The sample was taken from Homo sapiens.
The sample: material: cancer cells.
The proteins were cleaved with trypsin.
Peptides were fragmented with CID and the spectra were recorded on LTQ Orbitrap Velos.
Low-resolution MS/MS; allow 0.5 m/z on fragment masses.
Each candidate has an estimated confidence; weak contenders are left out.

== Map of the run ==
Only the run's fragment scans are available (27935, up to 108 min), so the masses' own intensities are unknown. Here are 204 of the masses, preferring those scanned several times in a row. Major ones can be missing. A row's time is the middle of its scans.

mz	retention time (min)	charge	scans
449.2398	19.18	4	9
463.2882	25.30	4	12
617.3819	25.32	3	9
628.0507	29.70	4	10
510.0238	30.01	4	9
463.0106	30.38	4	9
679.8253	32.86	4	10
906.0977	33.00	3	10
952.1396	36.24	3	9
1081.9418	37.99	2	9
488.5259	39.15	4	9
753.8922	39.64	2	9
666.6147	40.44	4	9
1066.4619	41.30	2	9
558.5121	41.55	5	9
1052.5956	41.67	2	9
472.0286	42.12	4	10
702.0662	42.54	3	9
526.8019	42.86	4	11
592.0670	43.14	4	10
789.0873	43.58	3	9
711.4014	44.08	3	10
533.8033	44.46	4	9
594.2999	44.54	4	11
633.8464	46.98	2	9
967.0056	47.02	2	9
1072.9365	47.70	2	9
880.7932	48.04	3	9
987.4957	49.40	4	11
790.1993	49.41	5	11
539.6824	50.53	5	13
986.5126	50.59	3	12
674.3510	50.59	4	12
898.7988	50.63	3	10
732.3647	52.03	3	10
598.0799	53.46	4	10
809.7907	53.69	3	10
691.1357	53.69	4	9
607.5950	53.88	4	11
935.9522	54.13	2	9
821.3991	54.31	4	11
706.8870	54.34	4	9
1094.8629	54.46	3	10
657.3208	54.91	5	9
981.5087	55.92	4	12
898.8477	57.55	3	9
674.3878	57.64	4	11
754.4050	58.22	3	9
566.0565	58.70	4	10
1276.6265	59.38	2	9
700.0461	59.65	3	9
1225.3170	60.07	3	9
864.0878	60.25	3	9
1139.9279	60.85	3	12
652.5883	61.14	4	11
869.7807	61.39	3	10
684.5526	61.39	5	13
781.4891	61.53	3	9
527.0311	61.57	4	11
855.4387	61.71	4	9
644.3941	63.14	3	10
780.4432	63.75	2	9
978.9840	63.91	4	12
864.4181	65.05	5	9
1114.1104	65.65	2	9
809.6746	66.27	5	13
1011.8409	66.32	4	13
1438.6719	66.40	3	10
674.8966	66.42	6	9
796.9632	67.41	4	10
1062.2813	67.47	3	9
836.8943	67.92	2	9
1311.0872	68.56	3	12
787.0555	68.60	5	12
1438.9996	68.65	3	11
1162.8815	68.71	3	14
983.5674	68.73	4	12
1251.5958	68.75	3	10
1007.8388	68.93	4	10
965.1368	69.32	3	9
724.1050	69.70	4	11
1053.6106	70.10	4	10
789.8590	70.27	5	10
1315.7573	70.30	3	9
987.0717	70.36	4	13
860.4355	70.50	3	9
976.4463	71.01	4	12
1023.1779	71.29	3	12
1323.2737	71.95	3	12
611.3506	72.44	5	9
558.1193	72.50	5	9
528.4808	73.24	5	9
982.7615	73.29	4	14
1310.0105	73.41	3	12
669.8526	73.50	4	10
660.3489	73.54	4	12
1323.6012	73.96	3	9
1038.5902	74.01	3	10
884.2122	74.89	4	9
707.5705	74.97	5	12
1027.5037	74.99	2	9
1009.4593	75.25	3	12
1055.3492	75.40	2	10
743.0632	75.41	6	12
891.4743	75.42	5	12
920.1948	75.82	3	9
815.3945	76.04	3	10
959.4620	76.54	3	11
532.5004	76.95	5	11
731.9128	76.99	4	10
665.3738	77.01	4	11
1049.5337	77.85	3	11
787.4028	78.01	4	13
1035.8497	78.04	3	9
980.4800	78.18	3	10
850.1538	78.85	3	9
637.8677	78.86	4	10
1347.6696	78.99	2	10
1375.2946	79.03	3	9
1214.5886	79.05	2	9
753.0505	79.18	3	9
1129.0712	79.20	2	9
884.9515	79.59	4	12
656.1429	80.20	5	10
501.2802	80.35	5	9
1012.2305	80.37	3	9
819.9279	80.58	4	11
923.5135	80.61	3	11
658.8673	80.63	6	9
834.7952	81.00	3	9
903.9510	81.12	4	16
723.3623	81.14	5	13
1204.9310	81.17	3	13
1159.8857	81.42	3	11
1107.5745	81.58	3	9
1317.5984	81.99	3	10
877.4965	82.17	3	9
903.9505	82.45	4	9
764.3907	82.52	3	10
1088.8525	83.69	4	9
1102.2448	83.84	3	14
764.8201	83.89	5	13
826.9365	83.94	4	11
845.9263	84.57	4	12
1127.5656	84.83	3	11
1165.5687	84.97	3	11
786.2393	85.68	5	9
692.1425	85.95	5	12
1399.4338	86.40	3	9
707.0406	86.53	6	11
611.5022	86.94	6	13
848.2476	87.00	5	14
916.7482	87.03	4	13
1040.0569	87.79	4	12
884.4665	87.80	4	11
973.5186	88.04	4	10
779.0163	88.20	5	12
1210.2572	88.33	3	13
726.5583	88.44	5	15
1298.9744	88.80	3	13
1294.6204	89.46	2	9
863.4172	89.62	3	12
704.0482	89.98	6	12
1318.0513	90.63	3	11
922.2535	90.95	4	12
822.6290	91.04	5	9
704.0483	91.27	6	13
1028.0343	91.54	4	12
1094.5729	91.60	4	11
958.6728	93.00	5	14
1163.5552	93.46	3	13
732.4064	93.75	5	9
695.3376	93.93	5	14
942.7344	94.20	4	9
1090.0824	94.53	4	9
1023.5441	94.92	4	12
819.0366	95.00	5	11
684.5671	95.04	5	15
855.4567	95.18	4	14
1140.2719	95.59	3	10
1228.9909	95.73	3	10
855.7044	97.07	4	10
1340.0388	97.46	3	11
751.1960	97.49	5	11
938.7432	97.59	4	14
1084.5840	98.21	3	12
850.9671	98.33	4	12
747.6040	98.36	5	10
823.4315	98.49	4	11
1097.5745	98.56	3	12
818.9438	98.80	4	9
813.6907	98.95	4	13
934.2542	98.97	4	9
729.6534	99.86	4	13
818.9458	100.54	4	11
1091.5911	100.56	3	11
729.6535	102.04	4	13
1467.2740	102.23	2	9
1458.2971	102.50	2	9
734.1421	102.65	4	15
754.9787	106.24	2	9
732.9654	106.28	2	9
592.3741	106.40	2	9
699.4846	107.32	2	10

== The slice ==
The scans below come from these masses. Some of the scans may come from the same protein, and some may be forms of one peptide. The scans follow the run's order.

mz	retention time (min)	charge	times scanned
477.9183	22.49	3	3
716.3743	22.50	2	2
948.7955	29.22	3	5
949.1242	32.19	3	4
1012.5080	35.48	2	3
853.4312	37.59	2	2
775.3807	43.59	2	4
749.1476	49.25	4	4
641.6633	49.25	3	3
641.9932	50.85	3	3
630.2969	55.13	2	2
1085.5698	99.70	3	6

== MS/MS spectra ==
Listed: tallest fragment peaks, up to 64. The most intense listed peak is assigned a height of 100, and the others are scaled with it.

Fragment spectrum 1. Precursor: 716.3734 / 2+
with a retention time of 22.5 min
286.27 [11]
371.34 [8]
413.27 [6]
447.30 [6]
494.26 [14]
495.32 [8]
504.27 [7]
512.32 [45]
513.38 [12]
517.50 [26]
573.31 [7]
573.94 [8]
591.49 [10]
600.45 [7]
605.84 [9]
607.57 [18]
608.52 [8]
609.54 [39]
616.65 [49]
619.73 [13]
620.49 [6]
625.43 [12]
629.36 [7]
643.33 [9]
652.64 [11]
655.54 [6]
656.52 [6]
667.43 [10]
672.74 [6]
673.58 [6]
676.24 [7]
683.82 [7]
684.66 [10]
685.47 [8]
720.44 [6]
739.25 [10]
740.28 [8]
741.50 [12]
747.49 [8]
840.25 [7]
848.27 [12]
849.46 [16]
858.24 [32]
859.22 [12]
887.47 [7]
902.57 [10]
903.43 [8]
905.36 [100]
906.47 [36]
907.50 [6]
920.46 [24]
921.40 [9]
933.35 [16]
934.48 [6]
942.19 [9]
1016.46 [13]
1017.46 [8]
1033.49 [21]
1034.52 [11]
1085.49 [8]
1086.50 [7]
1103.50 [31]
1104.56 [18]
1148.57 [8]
Peaks accounted for: y4-H2O 494.26, y4 512.32, y4 M+1 513.38, y10 2+ 616.65, y5 625.43, b11 2+ 643.33, y11 2+ 672.74, b6-NH3 676.24, y6 739.25, y7 or b8-H2O 902.57, b8 920.46, b8 M+1 921.40, y8 1016.46, y9-H2O 1085.49, y9 1103.50, y9 M+1 1104.56, b10 1148.57
Suggested sequence: SLKSNYNLPMHK (confidence 99%)
Source protein: Large ribosomal subunit protein uL4 (RPL4, P36578)

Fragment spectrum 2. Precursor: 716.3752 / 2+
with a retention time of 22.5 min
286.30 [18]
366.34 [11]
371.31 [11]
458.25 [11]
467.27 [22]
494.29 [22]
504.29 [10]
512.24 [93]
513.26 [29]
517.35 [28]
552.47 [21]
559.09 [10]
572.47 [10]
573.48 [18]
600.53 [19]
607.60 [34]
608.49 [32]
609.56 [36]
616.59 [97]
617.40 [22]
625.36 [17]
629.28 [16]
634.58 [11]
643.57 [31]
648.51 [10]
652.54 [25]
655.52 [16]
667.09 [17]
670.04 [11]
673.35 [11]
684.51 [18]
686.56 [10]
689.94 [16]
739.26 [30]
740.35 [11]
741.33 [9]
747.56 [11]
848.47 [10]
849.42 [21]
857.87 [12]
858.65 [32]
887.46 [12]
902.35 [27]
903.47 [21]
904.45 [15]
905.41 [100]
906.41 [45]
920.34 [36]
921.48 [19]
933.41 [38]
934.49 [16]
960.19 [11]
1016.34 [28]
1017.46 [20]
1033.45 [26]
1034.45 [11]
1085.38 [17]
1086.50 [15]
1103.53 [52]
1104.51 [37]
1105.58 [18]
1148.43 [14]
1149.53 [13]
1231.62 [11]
Same precursor as scan 1 and at about the same time. Shared peaks include scan 1's b10, b11 2+, y4, y5, y6, y8, y9 and y10 2+.
Peaks accounted for: y4 512.24, y10 2+ 616.59, y5 625.36, b11 2+ 643.57, y6 739.26, y6 M+1 740.35, y7 902.35, b8 920.34, b8 M+1 921.48, y8 1016.34, y9-H2O 1085.38, y9-H2O M+1 1086.50, y9 1103.53, y9 M+1 1104.51, b10 1148.43, y10 1231.62
Suggested sequence: SLKSNYNLPMHK (confidence 99%)
Source protein: Large ribosomal subunit protein uL4 (RPL4, P36578)

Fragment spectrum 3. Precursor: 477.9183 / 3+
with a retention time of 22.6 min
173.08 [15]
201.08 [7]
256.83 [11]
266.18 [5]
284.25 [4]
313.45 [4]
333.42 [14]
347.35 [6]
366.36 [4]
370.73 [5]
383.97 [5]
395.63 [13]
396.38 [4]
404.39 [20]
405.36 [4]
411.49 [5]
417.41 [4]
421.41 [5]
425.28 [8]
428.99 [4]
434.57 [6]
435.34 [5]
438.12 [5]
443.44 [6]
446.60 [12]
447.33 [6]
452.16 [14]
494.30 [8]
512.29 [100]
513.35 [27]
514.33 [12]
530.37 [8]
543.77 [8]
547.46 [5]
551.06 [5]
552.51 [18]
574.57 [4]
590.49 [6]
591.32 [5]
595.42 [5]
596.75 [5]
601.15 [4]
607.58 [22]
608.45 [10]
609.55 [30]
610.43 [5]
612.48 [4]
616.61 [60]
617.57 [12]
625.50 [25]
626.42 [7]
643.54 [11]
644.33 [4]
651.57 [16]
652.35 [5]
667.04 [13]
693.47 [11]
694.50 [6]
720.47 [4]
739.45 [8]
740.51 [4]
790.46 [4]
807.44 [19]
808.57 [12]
Same neutral mass as scan 1, at another charge and at about the same time. Recurring here: that scan's b11 2+, y4, y5, y6 and y10 2+.
Peaks accounted for: a2 173.08, b2 201.08, y4 2+ or b5-H2O 2+ 256.83, y2 284.25, b6 2+ 347.35, b7 2+ 404.39, y4-H2O 494.30, y4 512.29, b5 530.37, y9 2+ 552.51, y10 2+ 616.61, y5 625.50, y5 M+1 626.42, b11 2+ 643.54, b6 693.47, b6 M+1 694.50, y6 739.45, y6 M+1 740.51, b7 807.44, b7 M+1 808.57
Suggested sequence: SLKSNYNLPMHK (confidence 99%)
Source protein: Large ribosomal subunit protein uL4 (RPL4, P36578)

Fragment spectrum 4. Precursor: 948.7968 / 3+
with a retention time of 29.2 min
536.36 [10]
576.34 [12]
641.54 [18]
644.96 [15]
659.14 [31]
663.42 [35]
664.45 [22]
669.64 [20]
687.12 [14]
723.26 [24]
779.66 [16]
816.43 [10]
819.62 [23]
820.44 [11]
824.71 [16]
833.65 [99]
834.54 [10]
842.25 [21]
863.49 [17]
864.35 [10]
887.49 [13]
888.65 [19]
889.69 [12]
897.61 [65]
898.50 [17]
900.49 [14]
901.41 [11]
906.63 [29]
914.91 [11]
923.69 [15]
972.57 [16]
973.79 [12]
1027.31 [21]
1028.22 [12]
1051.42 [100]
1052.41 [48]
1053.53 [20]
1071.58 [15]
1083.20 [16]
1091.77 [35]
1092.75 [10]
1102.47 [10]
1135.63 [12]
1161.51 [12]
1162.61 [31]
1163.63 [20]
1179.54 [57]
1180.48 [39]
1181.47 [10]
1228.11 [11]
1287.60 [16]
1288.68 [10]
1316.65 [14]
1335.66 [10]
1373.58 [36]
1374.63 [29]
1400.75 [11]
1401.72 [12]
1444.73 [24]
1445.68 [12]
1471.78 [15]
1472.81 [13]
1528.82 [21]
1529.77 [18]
Peaks accounted for: b9 2+ 536.36, y5 576.34, b5 641.54, y12 2+ 659.14, y6 663.42, y14 2+ 723.26, y15 2+ 779.66, b15 2+ 833.65, y8 863.49, y8 M+1 864.35, y17 2+ 887.49, b16-H2O 2+ 888.65, b16 2+ 897.61, b8 or y19 2+ 972.57, b19 2+ 1027.31, y10 1051.42, y10 M+1 1052.41, b9 1071.58, b20 2+ 1091.77, y21 2+ 1102.47, y11-H2O 1161.51, y11 1179.54, y11 M+1 1180.48, b22 2+ 1228.11, b11 1287.60, b11 M+1 1288.68, y12 1316.65, b25 2+ 1335.66, y13 1373.58, y13 M+1 1374.63, b12 1400.75, b12 M+1 1401.72, y14 1444.73, y14 M+1 1445.68, b13 1471.78, b13 M+1 1472.81, b14 1528.82, b14 M+1 1529.77
Suggested sequence: KNNRQPYAVSELAGHQTSAESWGTGR (confidence 99%)
Source protein: Large ribosomal subunit protein uL4 (RPL4, P36578)

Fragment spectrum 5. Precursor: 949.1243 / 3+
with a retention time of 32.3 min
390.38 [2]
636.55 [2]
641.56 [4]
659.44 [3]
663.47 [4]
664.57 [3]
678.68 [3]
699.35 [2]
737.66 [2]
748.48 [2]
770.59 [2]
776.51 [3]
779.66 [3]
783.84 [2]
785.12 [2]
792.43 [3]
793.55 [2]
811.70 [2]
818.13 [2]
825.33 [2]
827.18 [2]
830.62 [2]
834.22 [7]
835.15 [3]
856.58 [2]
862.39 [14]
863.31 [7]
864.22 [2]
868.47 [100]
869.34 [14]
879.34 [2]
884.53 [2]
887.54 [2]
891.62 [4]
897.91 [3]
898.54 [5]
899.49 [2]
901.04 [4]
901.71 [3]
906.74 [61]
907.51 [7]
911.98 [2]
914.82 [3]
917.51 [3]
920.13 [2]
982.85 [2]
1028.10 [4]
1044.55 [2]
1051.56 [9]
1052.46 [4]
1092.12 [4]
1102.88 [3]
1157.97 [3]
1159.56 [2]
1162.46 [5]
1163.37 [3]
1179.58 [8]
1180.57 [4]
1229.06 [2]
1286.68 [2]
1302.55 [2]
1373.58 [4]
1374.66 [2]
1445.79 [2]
Peaks accounted for: y4 390.38, b5 641.56, y12 2+ 659.44, y6 663.47, y7 792.43, y24-H2O 3+ 862.39, y24 3+ 868.47, b7-NH3 884.53, b7 901.71, y25 3+ 906.74, y10 1051.56, y10 M+1 1052.46, b20 2+ 1092.12, y14 1445.79
Suggested sequence: KNNRQPYAVSELAGHQ[+0.9840]TSAESWGTGR (confidence 40%) or KNN[+0.9840]RQPYAVSELAGHQTSAESWGTGR (confidence 15%) or KN[+0.9840]NRQPYAVSELAGHQTSAESWGTGR (confidence 10%) or KNNRQ[+0.9840]PYAVSELAGHQTSAESWGTGR (confidence 5%)
The peaks do not settle the modification site.
Source protein: Large ribosomal subunit protein uL4 (RPL4, P36578), if the peptide is right

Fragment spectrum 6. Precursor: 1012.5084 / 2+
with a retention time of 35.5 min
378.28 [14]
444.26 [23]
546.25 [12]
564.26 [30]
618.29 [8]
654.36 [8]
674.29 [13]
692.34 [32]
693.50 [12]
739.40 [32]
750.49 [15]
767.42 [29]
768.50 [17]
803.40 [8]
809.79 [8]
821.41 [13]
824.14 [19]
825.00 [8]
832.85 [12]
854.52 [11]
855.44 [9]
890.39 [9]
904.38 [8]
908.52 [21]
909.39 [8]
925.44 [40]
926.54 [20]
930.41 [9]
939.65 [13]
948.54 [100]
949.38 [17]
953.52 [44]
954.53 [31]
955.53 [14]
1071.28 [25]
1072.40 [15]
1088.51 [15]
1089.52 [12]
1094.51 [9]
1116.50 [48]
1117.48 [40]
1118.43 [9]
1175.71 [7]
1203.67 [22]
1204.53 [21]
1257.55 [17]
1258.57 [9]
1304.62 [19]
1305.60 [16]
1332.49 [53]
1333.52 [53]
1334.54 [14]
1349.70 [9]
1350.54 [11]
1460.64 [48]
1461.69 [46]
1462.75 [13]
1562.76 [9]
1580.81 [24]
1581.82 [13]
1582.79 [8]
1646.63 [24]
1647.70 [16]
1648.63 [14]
Peaks accounted for: y4 378.28, b4 444.26, y6-H2O 546.25, y6 564.26, b6 654.36, y7-H2O 674.29, y7 692.34, y7 M+1 693.50, a7 739.40, b7 767.42, b7 M+1 768.50, y8-H2O 803.40, y8 821.41, b15 2+ 824.14, b8 854.52, y9-H2O 890.39, y17 2+ 904.38, y9 908.52, y9 M+1 909.39, b18 2+ 939.65, b9 953.52, b9 M+1 954.53, y10 1071.28, y10 M+1 1072.40, b10 1116.50, b10 M+1 1117.48, a11 1175.71, b11 1203.67, b11 M+1 1204.53, y12 1257.55, y12 M+1 1258.57, b12 1332.49, b12 M+1 1333.52, b13 1460.64, b13 M+1 1461.69, y15-H2O 1562.76, y15 1580.81, y15 M+1 1581.82, b15 1646.63, b15 M+1 1647.70
Suggested sequence: [+42.0106]-ACARPLISVYSEKGESSGK (confidence 90%)
Source protein: Large ribosomal subunit protein uL4 (RPL4, P36578)

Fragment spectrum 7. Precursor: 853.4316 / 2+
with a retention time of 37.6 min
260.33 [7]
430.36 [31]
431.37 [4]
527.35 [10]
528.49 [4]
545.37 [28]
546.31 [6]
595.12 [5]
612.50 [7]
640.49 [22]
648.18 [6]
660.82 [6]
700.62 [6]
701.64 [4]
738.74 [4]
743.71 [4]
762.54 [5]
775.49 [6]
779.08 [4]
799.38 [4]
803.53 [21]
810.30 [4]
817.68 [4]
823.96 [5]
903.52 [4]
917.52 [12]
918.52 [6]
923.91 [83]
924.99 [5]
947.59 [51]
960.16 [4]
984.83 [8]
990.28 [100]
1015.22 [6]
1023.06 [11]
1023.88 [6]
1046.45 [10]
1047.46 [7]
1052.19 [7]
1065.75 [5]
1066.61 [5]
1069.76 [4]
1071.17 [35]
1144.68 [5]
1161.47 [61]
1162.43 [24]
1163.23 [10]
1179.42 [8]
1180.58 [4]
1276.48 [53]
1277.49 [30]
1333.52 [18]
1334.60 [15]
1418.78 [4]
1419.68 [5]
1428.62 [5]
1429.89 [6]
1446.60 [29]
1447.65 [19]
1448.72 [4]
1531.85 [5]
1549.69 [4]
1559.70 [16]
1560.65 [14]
Peaks accounted for: y2 260.33, y4 430.36, y4 M+1 431.37, b5 or y5-H2O 527.35, y5 545.37, y5 M+1 546.31, a6 612.50, b6 640.49, b7 803.53, y8 903.52, b8 917.52, b8 M+1 918.52, b9 1046.45, b9 M+1 1047.46, b10 1161.47, b10 M+1 1162.43, y10 1179.42, y10 M+1 1180.58, b11 1276.48, b11 M+1 1277.49, b12 1333.52, b12 M+1 1334.60, b13-H2O 1428.62, b13 1446.60, b13 M+1 1447.65, y14 1549.69, b14 1559.70, b14 M+1 1560.65
Suggested sequence: RGPCIIYNEDN[+0.9840]GIIK (confidence 90%)
Source protein: Large ribosomal subunit protein uL4 (RPL4, P36578)

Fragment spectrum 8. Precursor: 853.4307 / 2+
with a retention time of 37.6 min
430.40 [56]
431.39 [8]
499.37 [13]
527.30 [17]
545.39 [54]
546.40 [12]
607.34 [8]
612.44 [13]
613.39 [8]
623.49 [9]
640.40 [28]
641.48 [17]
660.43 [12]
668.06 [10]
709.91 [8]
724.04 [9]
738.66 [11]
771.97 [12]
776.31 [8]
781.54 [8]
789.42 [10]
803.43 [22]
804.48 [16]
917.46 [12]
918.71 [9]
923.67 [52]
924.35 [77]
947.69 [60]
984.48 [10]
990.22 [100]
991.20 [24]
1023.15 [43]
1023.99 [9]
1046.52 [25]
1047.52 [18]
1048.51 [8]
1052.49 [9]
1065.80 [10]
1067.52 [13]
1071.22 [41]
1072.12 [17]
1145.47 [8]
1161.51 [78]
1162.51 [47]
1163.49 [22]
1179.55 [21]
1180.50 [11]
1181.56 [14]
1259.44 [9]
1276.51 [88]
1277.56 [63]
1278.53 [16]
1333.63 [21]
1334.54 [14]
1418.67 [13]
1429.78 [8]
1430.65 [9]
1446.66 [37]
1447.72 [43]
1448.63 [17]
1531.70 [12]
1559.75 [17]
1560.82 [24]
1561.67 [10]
Same precursor as scan 7 and at about the same time. Recurring here: that scan's b10, b11, b12, b13, b14, y4, y5 and y10.
Peaks accounted for: y4 430.40, y4 M+1 431.39, a5 499.37, b5 527.30, y5 545.39, y5 M+1 546.40, a6 612.44, b6-NH3 623.49, b6 640.40, y6 660.43, b13 2+ 724.04, y7 789.42, b7 803.43, b8 917.46, b9 1046.52, b9 M+1 1047.52, b10 1161.51, b10 M+1 1162.51, y10 1179.55, y10 M+1 1180.50, b11 1276.51, b11 M+1 1277.56, b12 1333.63, b12 M+1 1334.54, a13 1418.67, b13-NH3 1429.78, b13 1446.66, b14 1559.75
Suggested sequence: RGPCIIYNEDN[+0.9840]GIIK (confidence 90%)
Source protein: Large ribosomal subunit protein uL4 (RPL4, P36578)

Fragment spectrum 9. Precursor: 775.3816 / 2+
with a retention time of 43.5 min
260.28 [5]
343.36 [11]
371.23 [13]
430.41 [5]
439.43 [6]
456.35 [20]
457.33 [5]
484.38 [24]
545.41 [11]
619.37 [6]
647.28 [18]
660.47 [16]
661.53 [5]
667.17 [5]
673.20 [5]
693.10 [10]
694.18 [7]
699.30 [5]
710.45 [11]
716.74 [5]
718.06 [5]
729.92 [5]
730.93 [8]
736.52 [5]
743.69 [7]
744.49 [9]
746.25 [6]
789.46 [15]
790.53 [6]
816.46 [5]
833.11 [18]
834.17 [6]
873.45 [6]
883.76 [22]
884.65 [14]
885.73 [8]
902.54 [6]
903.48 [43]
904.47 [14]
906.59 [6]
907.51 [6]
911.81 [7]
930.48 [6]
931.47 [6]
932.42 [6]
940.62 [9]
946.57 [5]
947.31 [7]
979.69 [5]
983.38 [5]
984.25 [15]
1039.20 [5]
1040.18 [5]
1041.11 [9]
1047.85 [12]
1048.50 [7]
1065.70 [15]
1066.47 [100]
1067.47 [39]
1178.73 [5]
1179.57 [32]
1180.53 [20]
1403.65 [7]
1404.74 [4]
Against scan 8, the neutral mass is about 156.10 Da lighter. The peaks in common include that scan's y4, y5, y6, y7 and y10. Shifted by that mass: scan 8's b5 to 371.23 (b4 here), b6 to 484.38 (b5 here), b7 to 647.28 (b6 here), b14 to 1403.65 (b13 here).
Peaks accounted for: y2 260.28, a4 343.36, b4 371.23, y4 430.41, a5 456.35, b5 484.38, y5 545.41, a6 619.37, b6 647.28, y6 660.47, y6 M+1 661.53, b7-NH3 744.49, y7 789.46, y7 M+1 790.53, b8-NH3 873.45, y8 903.48, y8 M+1 904.47, y9-H2O 1048.50, y9 1066.47, y9 M+1 1067.47, y10 1179.57, y10 M+1 1180.53, b13 1403.65, b13 M+1 1404.74
Suggested sequence: GPCIIYNEDN[+0.9840]GIIK (confidence 90%)
Source protein: Large ribosomal subunit protein uL4 (RPL4, P36578)

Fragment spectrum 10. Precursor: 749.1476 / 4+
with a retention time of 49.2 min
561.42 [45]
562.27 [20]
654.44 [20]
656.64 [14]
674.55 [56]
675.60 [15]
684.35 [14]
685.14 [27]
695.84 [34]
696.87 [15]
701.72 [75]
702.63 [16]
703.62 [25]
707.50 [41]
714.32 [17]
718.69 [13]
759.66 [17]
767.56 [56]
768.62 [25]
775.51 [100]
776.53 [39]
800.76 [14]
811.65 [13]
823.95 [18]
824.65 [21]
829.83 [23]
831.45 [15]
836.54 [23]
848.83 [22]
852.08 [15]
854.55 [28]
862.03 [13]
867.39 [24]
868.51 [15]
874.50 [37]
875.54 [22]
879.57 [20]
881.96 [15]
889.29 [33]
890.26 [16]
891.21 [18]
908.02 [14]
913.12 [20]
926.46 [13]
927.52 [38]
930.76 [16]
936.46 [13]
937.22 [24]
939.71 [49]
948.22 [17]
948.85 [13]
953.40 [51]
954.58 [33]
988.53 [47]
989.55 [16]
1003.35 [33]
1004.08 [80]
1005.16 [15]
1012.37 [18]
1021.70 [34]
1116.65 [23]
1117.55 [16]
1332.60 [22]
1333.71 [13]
Against scan 6, this peptide measures about 969.56 Da heavier. Recurring here: that scan's b6, b8, b9, b12 and b15 2+.
Peaks accounted for: y5 561.42, y5 M+1 562.27, b6 654.44, y6 674.55, y6 M+1 675.60, b20 3+ 707.50, y20 3+ 714.32, b14 2+ 759.66, b7 or y15 2+ 767.56, y7 775.51, y7 M+1 776.53, b15 2+ 823.95, y16 2+ 831.45, b8-H2O 836.54, b8 854.55, b16 2+ 867.39, y8 874.50, y8 M+1 875.54, b9-NH3 936.46, y18 2+ or b18 2+ 939.71, b9 953.40, b9 M+1 954.58, y9 988.53, y9 M+1 989.55, b19 2+ 1003.35, y10 or b10 1116.65, b12 1332.60, b12 M+1 1333.71
Suggested sequence: [+42.0106]-ACARPLISVYSEKGESSGKNVTLPAVFK (confidence 90%)
Source protein: Large ribosomal subunit protein uL4 (RPL4, P36578)

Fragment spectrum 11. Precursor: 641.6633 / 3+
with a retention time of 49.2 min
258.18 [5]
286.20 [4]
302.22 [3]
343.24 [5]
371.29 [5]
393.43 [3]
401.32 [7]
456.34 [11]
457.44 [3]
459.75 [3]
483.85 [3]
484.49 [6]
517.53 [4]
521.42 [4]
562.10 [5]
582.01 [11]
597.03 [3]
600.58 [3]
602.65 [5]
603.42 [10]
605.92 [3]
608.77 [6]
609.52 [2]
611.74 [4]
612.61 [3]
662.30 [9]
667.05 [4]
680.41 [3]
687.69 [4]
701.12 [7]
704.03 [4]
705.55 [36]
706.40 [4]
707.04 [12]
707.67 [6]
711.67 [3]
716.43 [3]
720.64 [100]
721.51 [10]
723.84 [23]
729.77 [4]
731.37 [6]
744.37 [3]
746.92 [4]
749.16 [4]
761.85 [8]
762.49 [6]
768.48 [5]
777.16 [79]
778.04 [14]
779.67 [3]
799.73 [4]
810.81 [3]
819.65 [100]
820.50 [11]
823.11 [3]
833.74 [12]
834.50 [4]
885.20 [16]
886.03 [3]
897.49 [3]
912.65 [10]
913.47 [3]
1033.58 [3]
Peaks accounted for: b3 258.18, b4 371.29, a5 456.34, y8 2+ 459.75, y9 2+ 517.53, y4 521.42, y10 2+ 582.01, y12 2+ 720.64, b7-NH3 744.37, y13 2+ 777.16, y14 2+ 833.74, y15 2+ 885.20, y9 1033.58
Suggested sequence: GPCIIYNEDNGIIKAFR (confidence 90%)
Source protein: Large ribosomal subunit protein uL4 (RPL4, P36578)

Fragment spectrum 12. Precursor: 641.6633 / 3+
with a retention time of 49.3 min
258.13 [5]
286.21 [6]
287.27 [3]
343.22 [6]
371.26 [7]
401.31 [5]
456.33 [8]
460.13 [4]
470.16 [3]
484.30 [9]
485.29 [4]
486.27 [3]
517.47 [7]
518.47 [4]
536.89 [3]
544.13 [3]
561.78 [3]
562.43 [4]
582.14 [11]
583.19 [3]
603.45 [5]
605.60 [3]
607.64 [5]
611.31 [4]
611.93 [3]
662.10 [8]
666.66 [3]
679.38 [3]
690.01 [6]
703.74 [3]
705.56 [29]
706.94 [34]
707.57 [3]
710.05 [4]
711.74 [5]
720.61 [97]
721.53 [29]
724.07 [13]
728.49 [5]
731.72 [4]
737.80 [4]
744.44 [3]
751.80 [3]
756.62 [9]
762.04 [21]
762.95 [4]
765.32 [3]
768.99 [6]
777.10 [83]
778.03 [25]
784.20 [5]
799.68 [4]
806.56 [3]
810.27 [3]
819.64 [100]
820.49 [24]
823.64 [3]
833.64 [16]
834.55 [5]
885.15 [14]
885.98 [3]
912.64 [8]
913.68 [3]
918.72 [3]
The same precursor as scan 11 and at about the same time. The peaks in common include that scan's b3, b4, y10 2+, y12 2+, y13 2+, y14 2+ and y15 2+.
Peaks accounted for: b3 258.13, b4 371.26, b5 484.30, b5 M+1 485.29, y10 2+ 582.14, y12 2+ 720.61, y13 2+ 777.10, y14 2+ 833.64, y15 2+ 885.15, y8 918.72
Suggested sequence: GPCIIYNEDNGIIKAFR (confidence 90%)
Source protein: Large ribosomal subunit protein uL4 (RPL4, P36578)

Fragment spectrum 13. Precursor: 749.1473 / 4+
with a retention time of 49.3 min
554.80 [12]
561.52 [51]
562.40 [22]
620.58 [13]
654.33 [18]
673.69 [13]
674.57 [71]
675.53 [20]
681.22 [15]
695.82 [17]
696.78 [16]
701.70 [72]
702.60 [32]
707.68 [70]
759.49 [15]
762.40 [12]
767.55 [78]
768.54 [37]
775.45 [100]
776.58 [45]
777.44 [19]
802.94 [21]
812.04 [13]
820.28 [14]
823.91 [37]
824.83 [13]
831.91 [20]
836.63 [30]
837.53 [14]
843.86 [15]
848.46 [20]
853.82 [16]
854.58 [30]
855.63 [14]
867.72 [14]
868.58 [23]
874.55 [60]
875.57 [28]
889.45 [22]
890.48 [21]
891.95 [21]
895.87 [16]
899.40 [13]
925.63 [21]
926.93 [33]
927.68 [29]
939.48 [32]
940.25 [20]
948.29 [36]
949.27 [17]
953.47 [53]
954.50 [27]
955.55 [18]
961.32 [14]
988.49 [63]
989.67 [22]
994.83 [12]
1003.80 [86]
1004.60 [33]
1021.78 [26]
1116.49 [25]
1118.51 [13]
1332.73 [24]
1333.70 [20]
Same precursor as scan 10 and at about the same time. Recurring here: scan 10's b19 2+, b20 3+, y5, y6, y7, y8, y9 and y16 2+.
Peaks accounted for: y16 3+ 554.80, y5 561.52, y5 M+1 562.40, b6 654.33, y6 674.57, y6 M+1 675.53, y19 3+ 681.22, b20 3+ 707.68, b14 2+ 759.49, y15 2+ or b7 767.55, y7 775.45, y7 M+1 776.58, b15 2+ 823.91, y16 2+ 831.91, b8 854.58, b8 M+1 855.63, b16 2+ 867.72, y8 874.55, y8 M+1 875.57, y17 2+ 895.87, y26 3+ 926.93, y18 2+ or b18 2+ 939.48, b9 953.47, b9 M+1 954.50, y9 988.49, y9 M+1 989.67, b19 2+ 1003.80, b10 or y10 1116.49, b12 1332.73, b12 M+1 1333.70
Suggested sequence: [+42.0106]-ACARPLISVYSEKGESSGKNVTLPAVFK (confidence 90%)
Source protein: Large ribosomal subunit protein uL4 (RPL4, P36578)

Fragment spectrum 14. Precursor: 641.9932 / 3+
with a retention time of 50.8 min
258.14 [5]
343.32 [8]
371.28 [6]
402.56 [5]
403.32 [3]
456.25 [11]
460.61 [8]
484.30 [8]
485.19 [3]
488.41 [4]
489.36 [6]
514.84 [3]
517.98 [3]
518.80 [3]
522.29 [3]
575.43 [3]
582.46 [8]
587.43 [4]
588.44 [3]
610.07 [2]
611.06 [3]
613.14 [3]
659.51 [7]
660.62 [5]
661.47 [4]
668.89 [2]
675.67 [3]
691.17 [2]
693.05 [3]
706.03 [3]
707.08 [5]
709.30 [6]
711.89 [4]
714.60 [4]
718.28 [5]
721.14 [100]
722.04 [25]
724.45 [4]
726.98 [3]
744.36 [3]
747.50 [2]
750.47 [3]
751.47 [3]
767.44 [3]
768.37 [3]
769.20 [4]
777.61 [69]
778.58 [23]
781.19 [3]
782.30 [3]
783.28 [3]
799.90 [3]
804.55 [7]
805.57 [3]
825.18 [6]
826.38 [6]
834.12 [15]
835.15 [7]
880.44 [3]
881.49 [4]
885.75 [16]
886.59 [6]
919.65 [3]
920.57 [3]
Against scan 11, the neutral mass is about 0.99 Da heavier. Shared peaks include scan 11's b3, b4, y10 2+, y12 2+, y13 2+ and y14 2+.
Peaks accounted for: b3 258.14, b4 371.28, a5 456.25, b5 484.30, b5 M+1 485.19, y10 2+ 582.46, y12 2+ 721.14, y6 747.50, y13 2+ 777.61, y7 804.55, y7 M+1 805.57, y14 2+ 834.12, y15 2+ 885.75, y8 919.65
Suggested sequence: GPCIIYNEDN[+0.9840]GIIKAFR (confidence 80%)
Source protein: Large ribosomal subunit protein uL4 (RPL4, P36578), if the peptide is right

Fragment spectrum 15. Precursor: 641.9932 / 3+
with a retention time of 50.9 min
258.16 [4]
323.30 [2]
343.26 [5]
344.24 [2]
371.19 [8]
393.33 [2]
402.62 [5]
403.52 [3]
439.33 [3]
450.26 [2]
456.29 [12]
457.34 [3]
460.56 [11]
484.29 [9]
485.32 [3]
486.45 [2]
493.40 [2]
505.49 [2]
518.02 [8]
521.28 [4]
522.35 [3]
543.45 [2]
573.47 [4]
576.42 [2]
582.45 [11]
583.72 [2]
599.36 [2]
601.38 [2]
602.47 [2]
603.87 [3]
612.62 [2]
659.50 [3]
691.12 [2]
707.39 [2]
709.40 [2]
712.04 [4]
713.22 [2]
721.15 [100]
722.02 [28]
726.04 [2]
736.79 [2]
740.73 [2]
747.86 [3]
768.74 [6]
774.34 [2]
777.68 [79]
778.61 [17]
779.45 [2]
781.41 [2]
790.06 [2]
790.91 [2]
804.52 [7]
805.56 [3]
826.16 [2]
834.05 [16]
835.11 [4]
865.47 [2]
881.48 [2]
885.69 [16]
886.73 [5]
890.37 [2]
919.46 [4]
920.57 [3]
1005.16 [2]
Compared with scan 11, the neutral mass is about 0.99 Da heavier. Recurring here: that scan's b3, b4, y4, y9 2+, y10 2+, y14 2+ and y15 2+.
Peaks accounted for: b3 258.16, b4 371.19, y3 393.33, a5 456.29, y8 2+ 460.56, b5 484.29, b5 M+1 485.32, y9 2+ 518.02, y4 521.28, y10 2+ 582.45, y12 2+ 721.15, y13 2+ 777.68, y7 804.52, y7 M+1 805.56, y14 2+ 834.05, y15 2+ 885.69, y8 919.46
Suggested sequence: GPCIIYNEDN[+0.9840]GIIKAFR (confidence 90%)
Source protein: Large ribosomal subunit protein uL4 (RPL4, P36578)

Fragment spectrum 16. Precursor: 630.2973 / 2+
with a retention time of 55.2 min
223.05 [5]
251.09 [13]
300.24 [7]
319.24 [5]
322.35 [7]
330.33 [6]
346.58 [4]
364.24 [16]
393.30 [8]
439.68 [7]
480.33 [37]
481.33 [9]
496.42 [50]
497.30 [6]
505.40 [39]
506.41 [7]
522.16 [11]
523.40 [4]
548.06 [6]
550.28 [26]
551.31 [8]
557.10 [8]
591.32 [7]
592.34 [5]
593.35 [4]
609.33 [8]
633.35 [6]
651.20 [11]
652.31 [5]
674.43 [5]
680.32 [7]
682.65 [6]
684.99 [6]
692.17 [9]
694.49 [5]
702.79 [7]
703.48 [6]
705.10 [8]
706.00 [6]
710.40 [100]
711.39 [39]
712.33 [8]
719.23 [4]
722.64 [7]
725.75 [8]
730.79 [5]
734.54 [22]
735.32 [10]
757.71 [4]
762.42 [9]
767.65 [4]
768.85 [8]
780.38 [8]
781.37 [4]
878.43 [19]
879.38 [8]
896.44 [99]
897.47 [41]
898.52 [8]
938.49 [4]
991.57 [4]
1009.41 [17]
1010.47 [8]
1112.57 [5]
Peaks accounted for: a2 223.05, b2 251.09, y2 322.35, b3 364.24, y3 393.30, y4 480.33, y4 M+1 481.33, y8-H2O 2+ 496.42, y8 2+ 505.40, b4 550.28, b4 M+1 551.31, y9 2+ 557.10, y5-H2O 591.32, y5 609.33, b5-H2O 633.35, b5 651.20, b5 M+1 652.31, y6 710.40, y6 M+1 711.39, b6-H2O 762.42, b6 780.38, b6 M+1 781.37, y7-H2O 878.43, y7 896.44, y7 M+1 897.47, b8 938.49, y8-H2O 991.57, y8 1009.41, y8 M+1 1010.47, y9 1112.57
Suggested sequence: FCIWTESAFR (confidence 90%)
Source protein: Large ribosomal subunit protein uL4 (RPL4, P36578)

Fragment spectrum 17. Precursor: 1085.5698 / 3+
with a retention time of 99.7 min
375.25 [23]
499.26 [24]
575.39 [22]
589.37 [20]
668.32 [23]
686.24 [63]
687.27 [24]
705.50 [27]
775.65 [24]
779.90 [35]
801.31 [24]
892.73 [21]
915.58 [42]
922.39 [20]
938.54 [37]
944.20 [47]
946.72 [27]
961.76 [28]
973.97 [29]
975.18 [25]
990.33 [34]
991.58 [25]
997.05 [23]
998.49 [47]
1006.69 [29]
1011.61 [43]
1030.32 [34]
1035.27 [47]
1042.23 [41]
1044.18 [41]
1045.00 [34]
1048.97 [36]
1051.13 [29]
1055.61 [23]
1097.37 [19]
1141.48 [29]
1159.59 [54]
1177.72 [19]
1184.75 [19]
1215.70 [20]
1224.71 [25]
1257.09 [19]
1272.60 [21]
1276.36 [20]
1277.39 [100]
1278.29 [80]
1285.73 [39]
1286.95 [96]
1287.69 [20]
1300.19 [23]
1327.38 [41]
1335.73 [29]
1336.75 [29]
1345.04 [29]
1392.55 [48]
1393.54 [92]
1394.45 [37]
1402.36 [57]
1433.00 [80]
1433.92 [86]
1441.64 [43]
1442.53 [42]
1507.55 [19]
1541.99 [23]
Peaks accounted for: no assignments
Suggested sequence: unknown

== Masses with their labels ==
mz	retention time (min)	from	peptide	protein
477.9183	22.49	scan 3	SLKSNYNLPMHK	RPL4
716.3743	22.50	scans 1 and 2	SLKSNYNLPMHK	RPL4
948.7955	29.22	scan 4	KNNRQPYAVSELAGHQTSAESWGTGR	RPL4
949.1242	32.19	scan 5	KNNRQPYAVSELAGHQ[+0.9840]TSAESWGTGR (only a guess)	RPL4, if the peptide is right
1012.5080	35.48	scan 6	[+42.0106]-ACARPLISVYSEKGESSGK	RPL4
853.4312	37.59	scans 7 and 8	RGPCIIYNEDN[+0.9840]GIIK	RPL4
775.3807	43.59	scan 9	GPCIIYNEDN[+0.9840]GIIK	RPL4
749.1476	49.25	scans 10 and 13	[+42.0106]-ACARPLISVYSEKGESSGKNVTLPAVFK	RPL4
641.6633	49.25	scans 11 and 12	GPCIIYNEDNGIIKAFR	RPL4
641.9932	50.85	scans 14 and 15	GPCIIYNEDN[+0.9840]GIIKAFR	RPL4
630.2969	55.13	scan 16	FCIWTESAFR	RPL4
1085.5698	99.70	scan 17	not assigned	-

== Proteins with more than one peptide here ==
- Scans 1, 2, 3, 4, 6, 7, 8, 9, 10, 11, 12, 13, 15 and 16: 8 peptides of Large ribosomal subunit protein uL4 (RPL4, P36578). These scans cover residues 2-29, 46-71, 205-222, 249-258 and 272-283 of its 427 residues. Scans 5 and 14 may belong here too.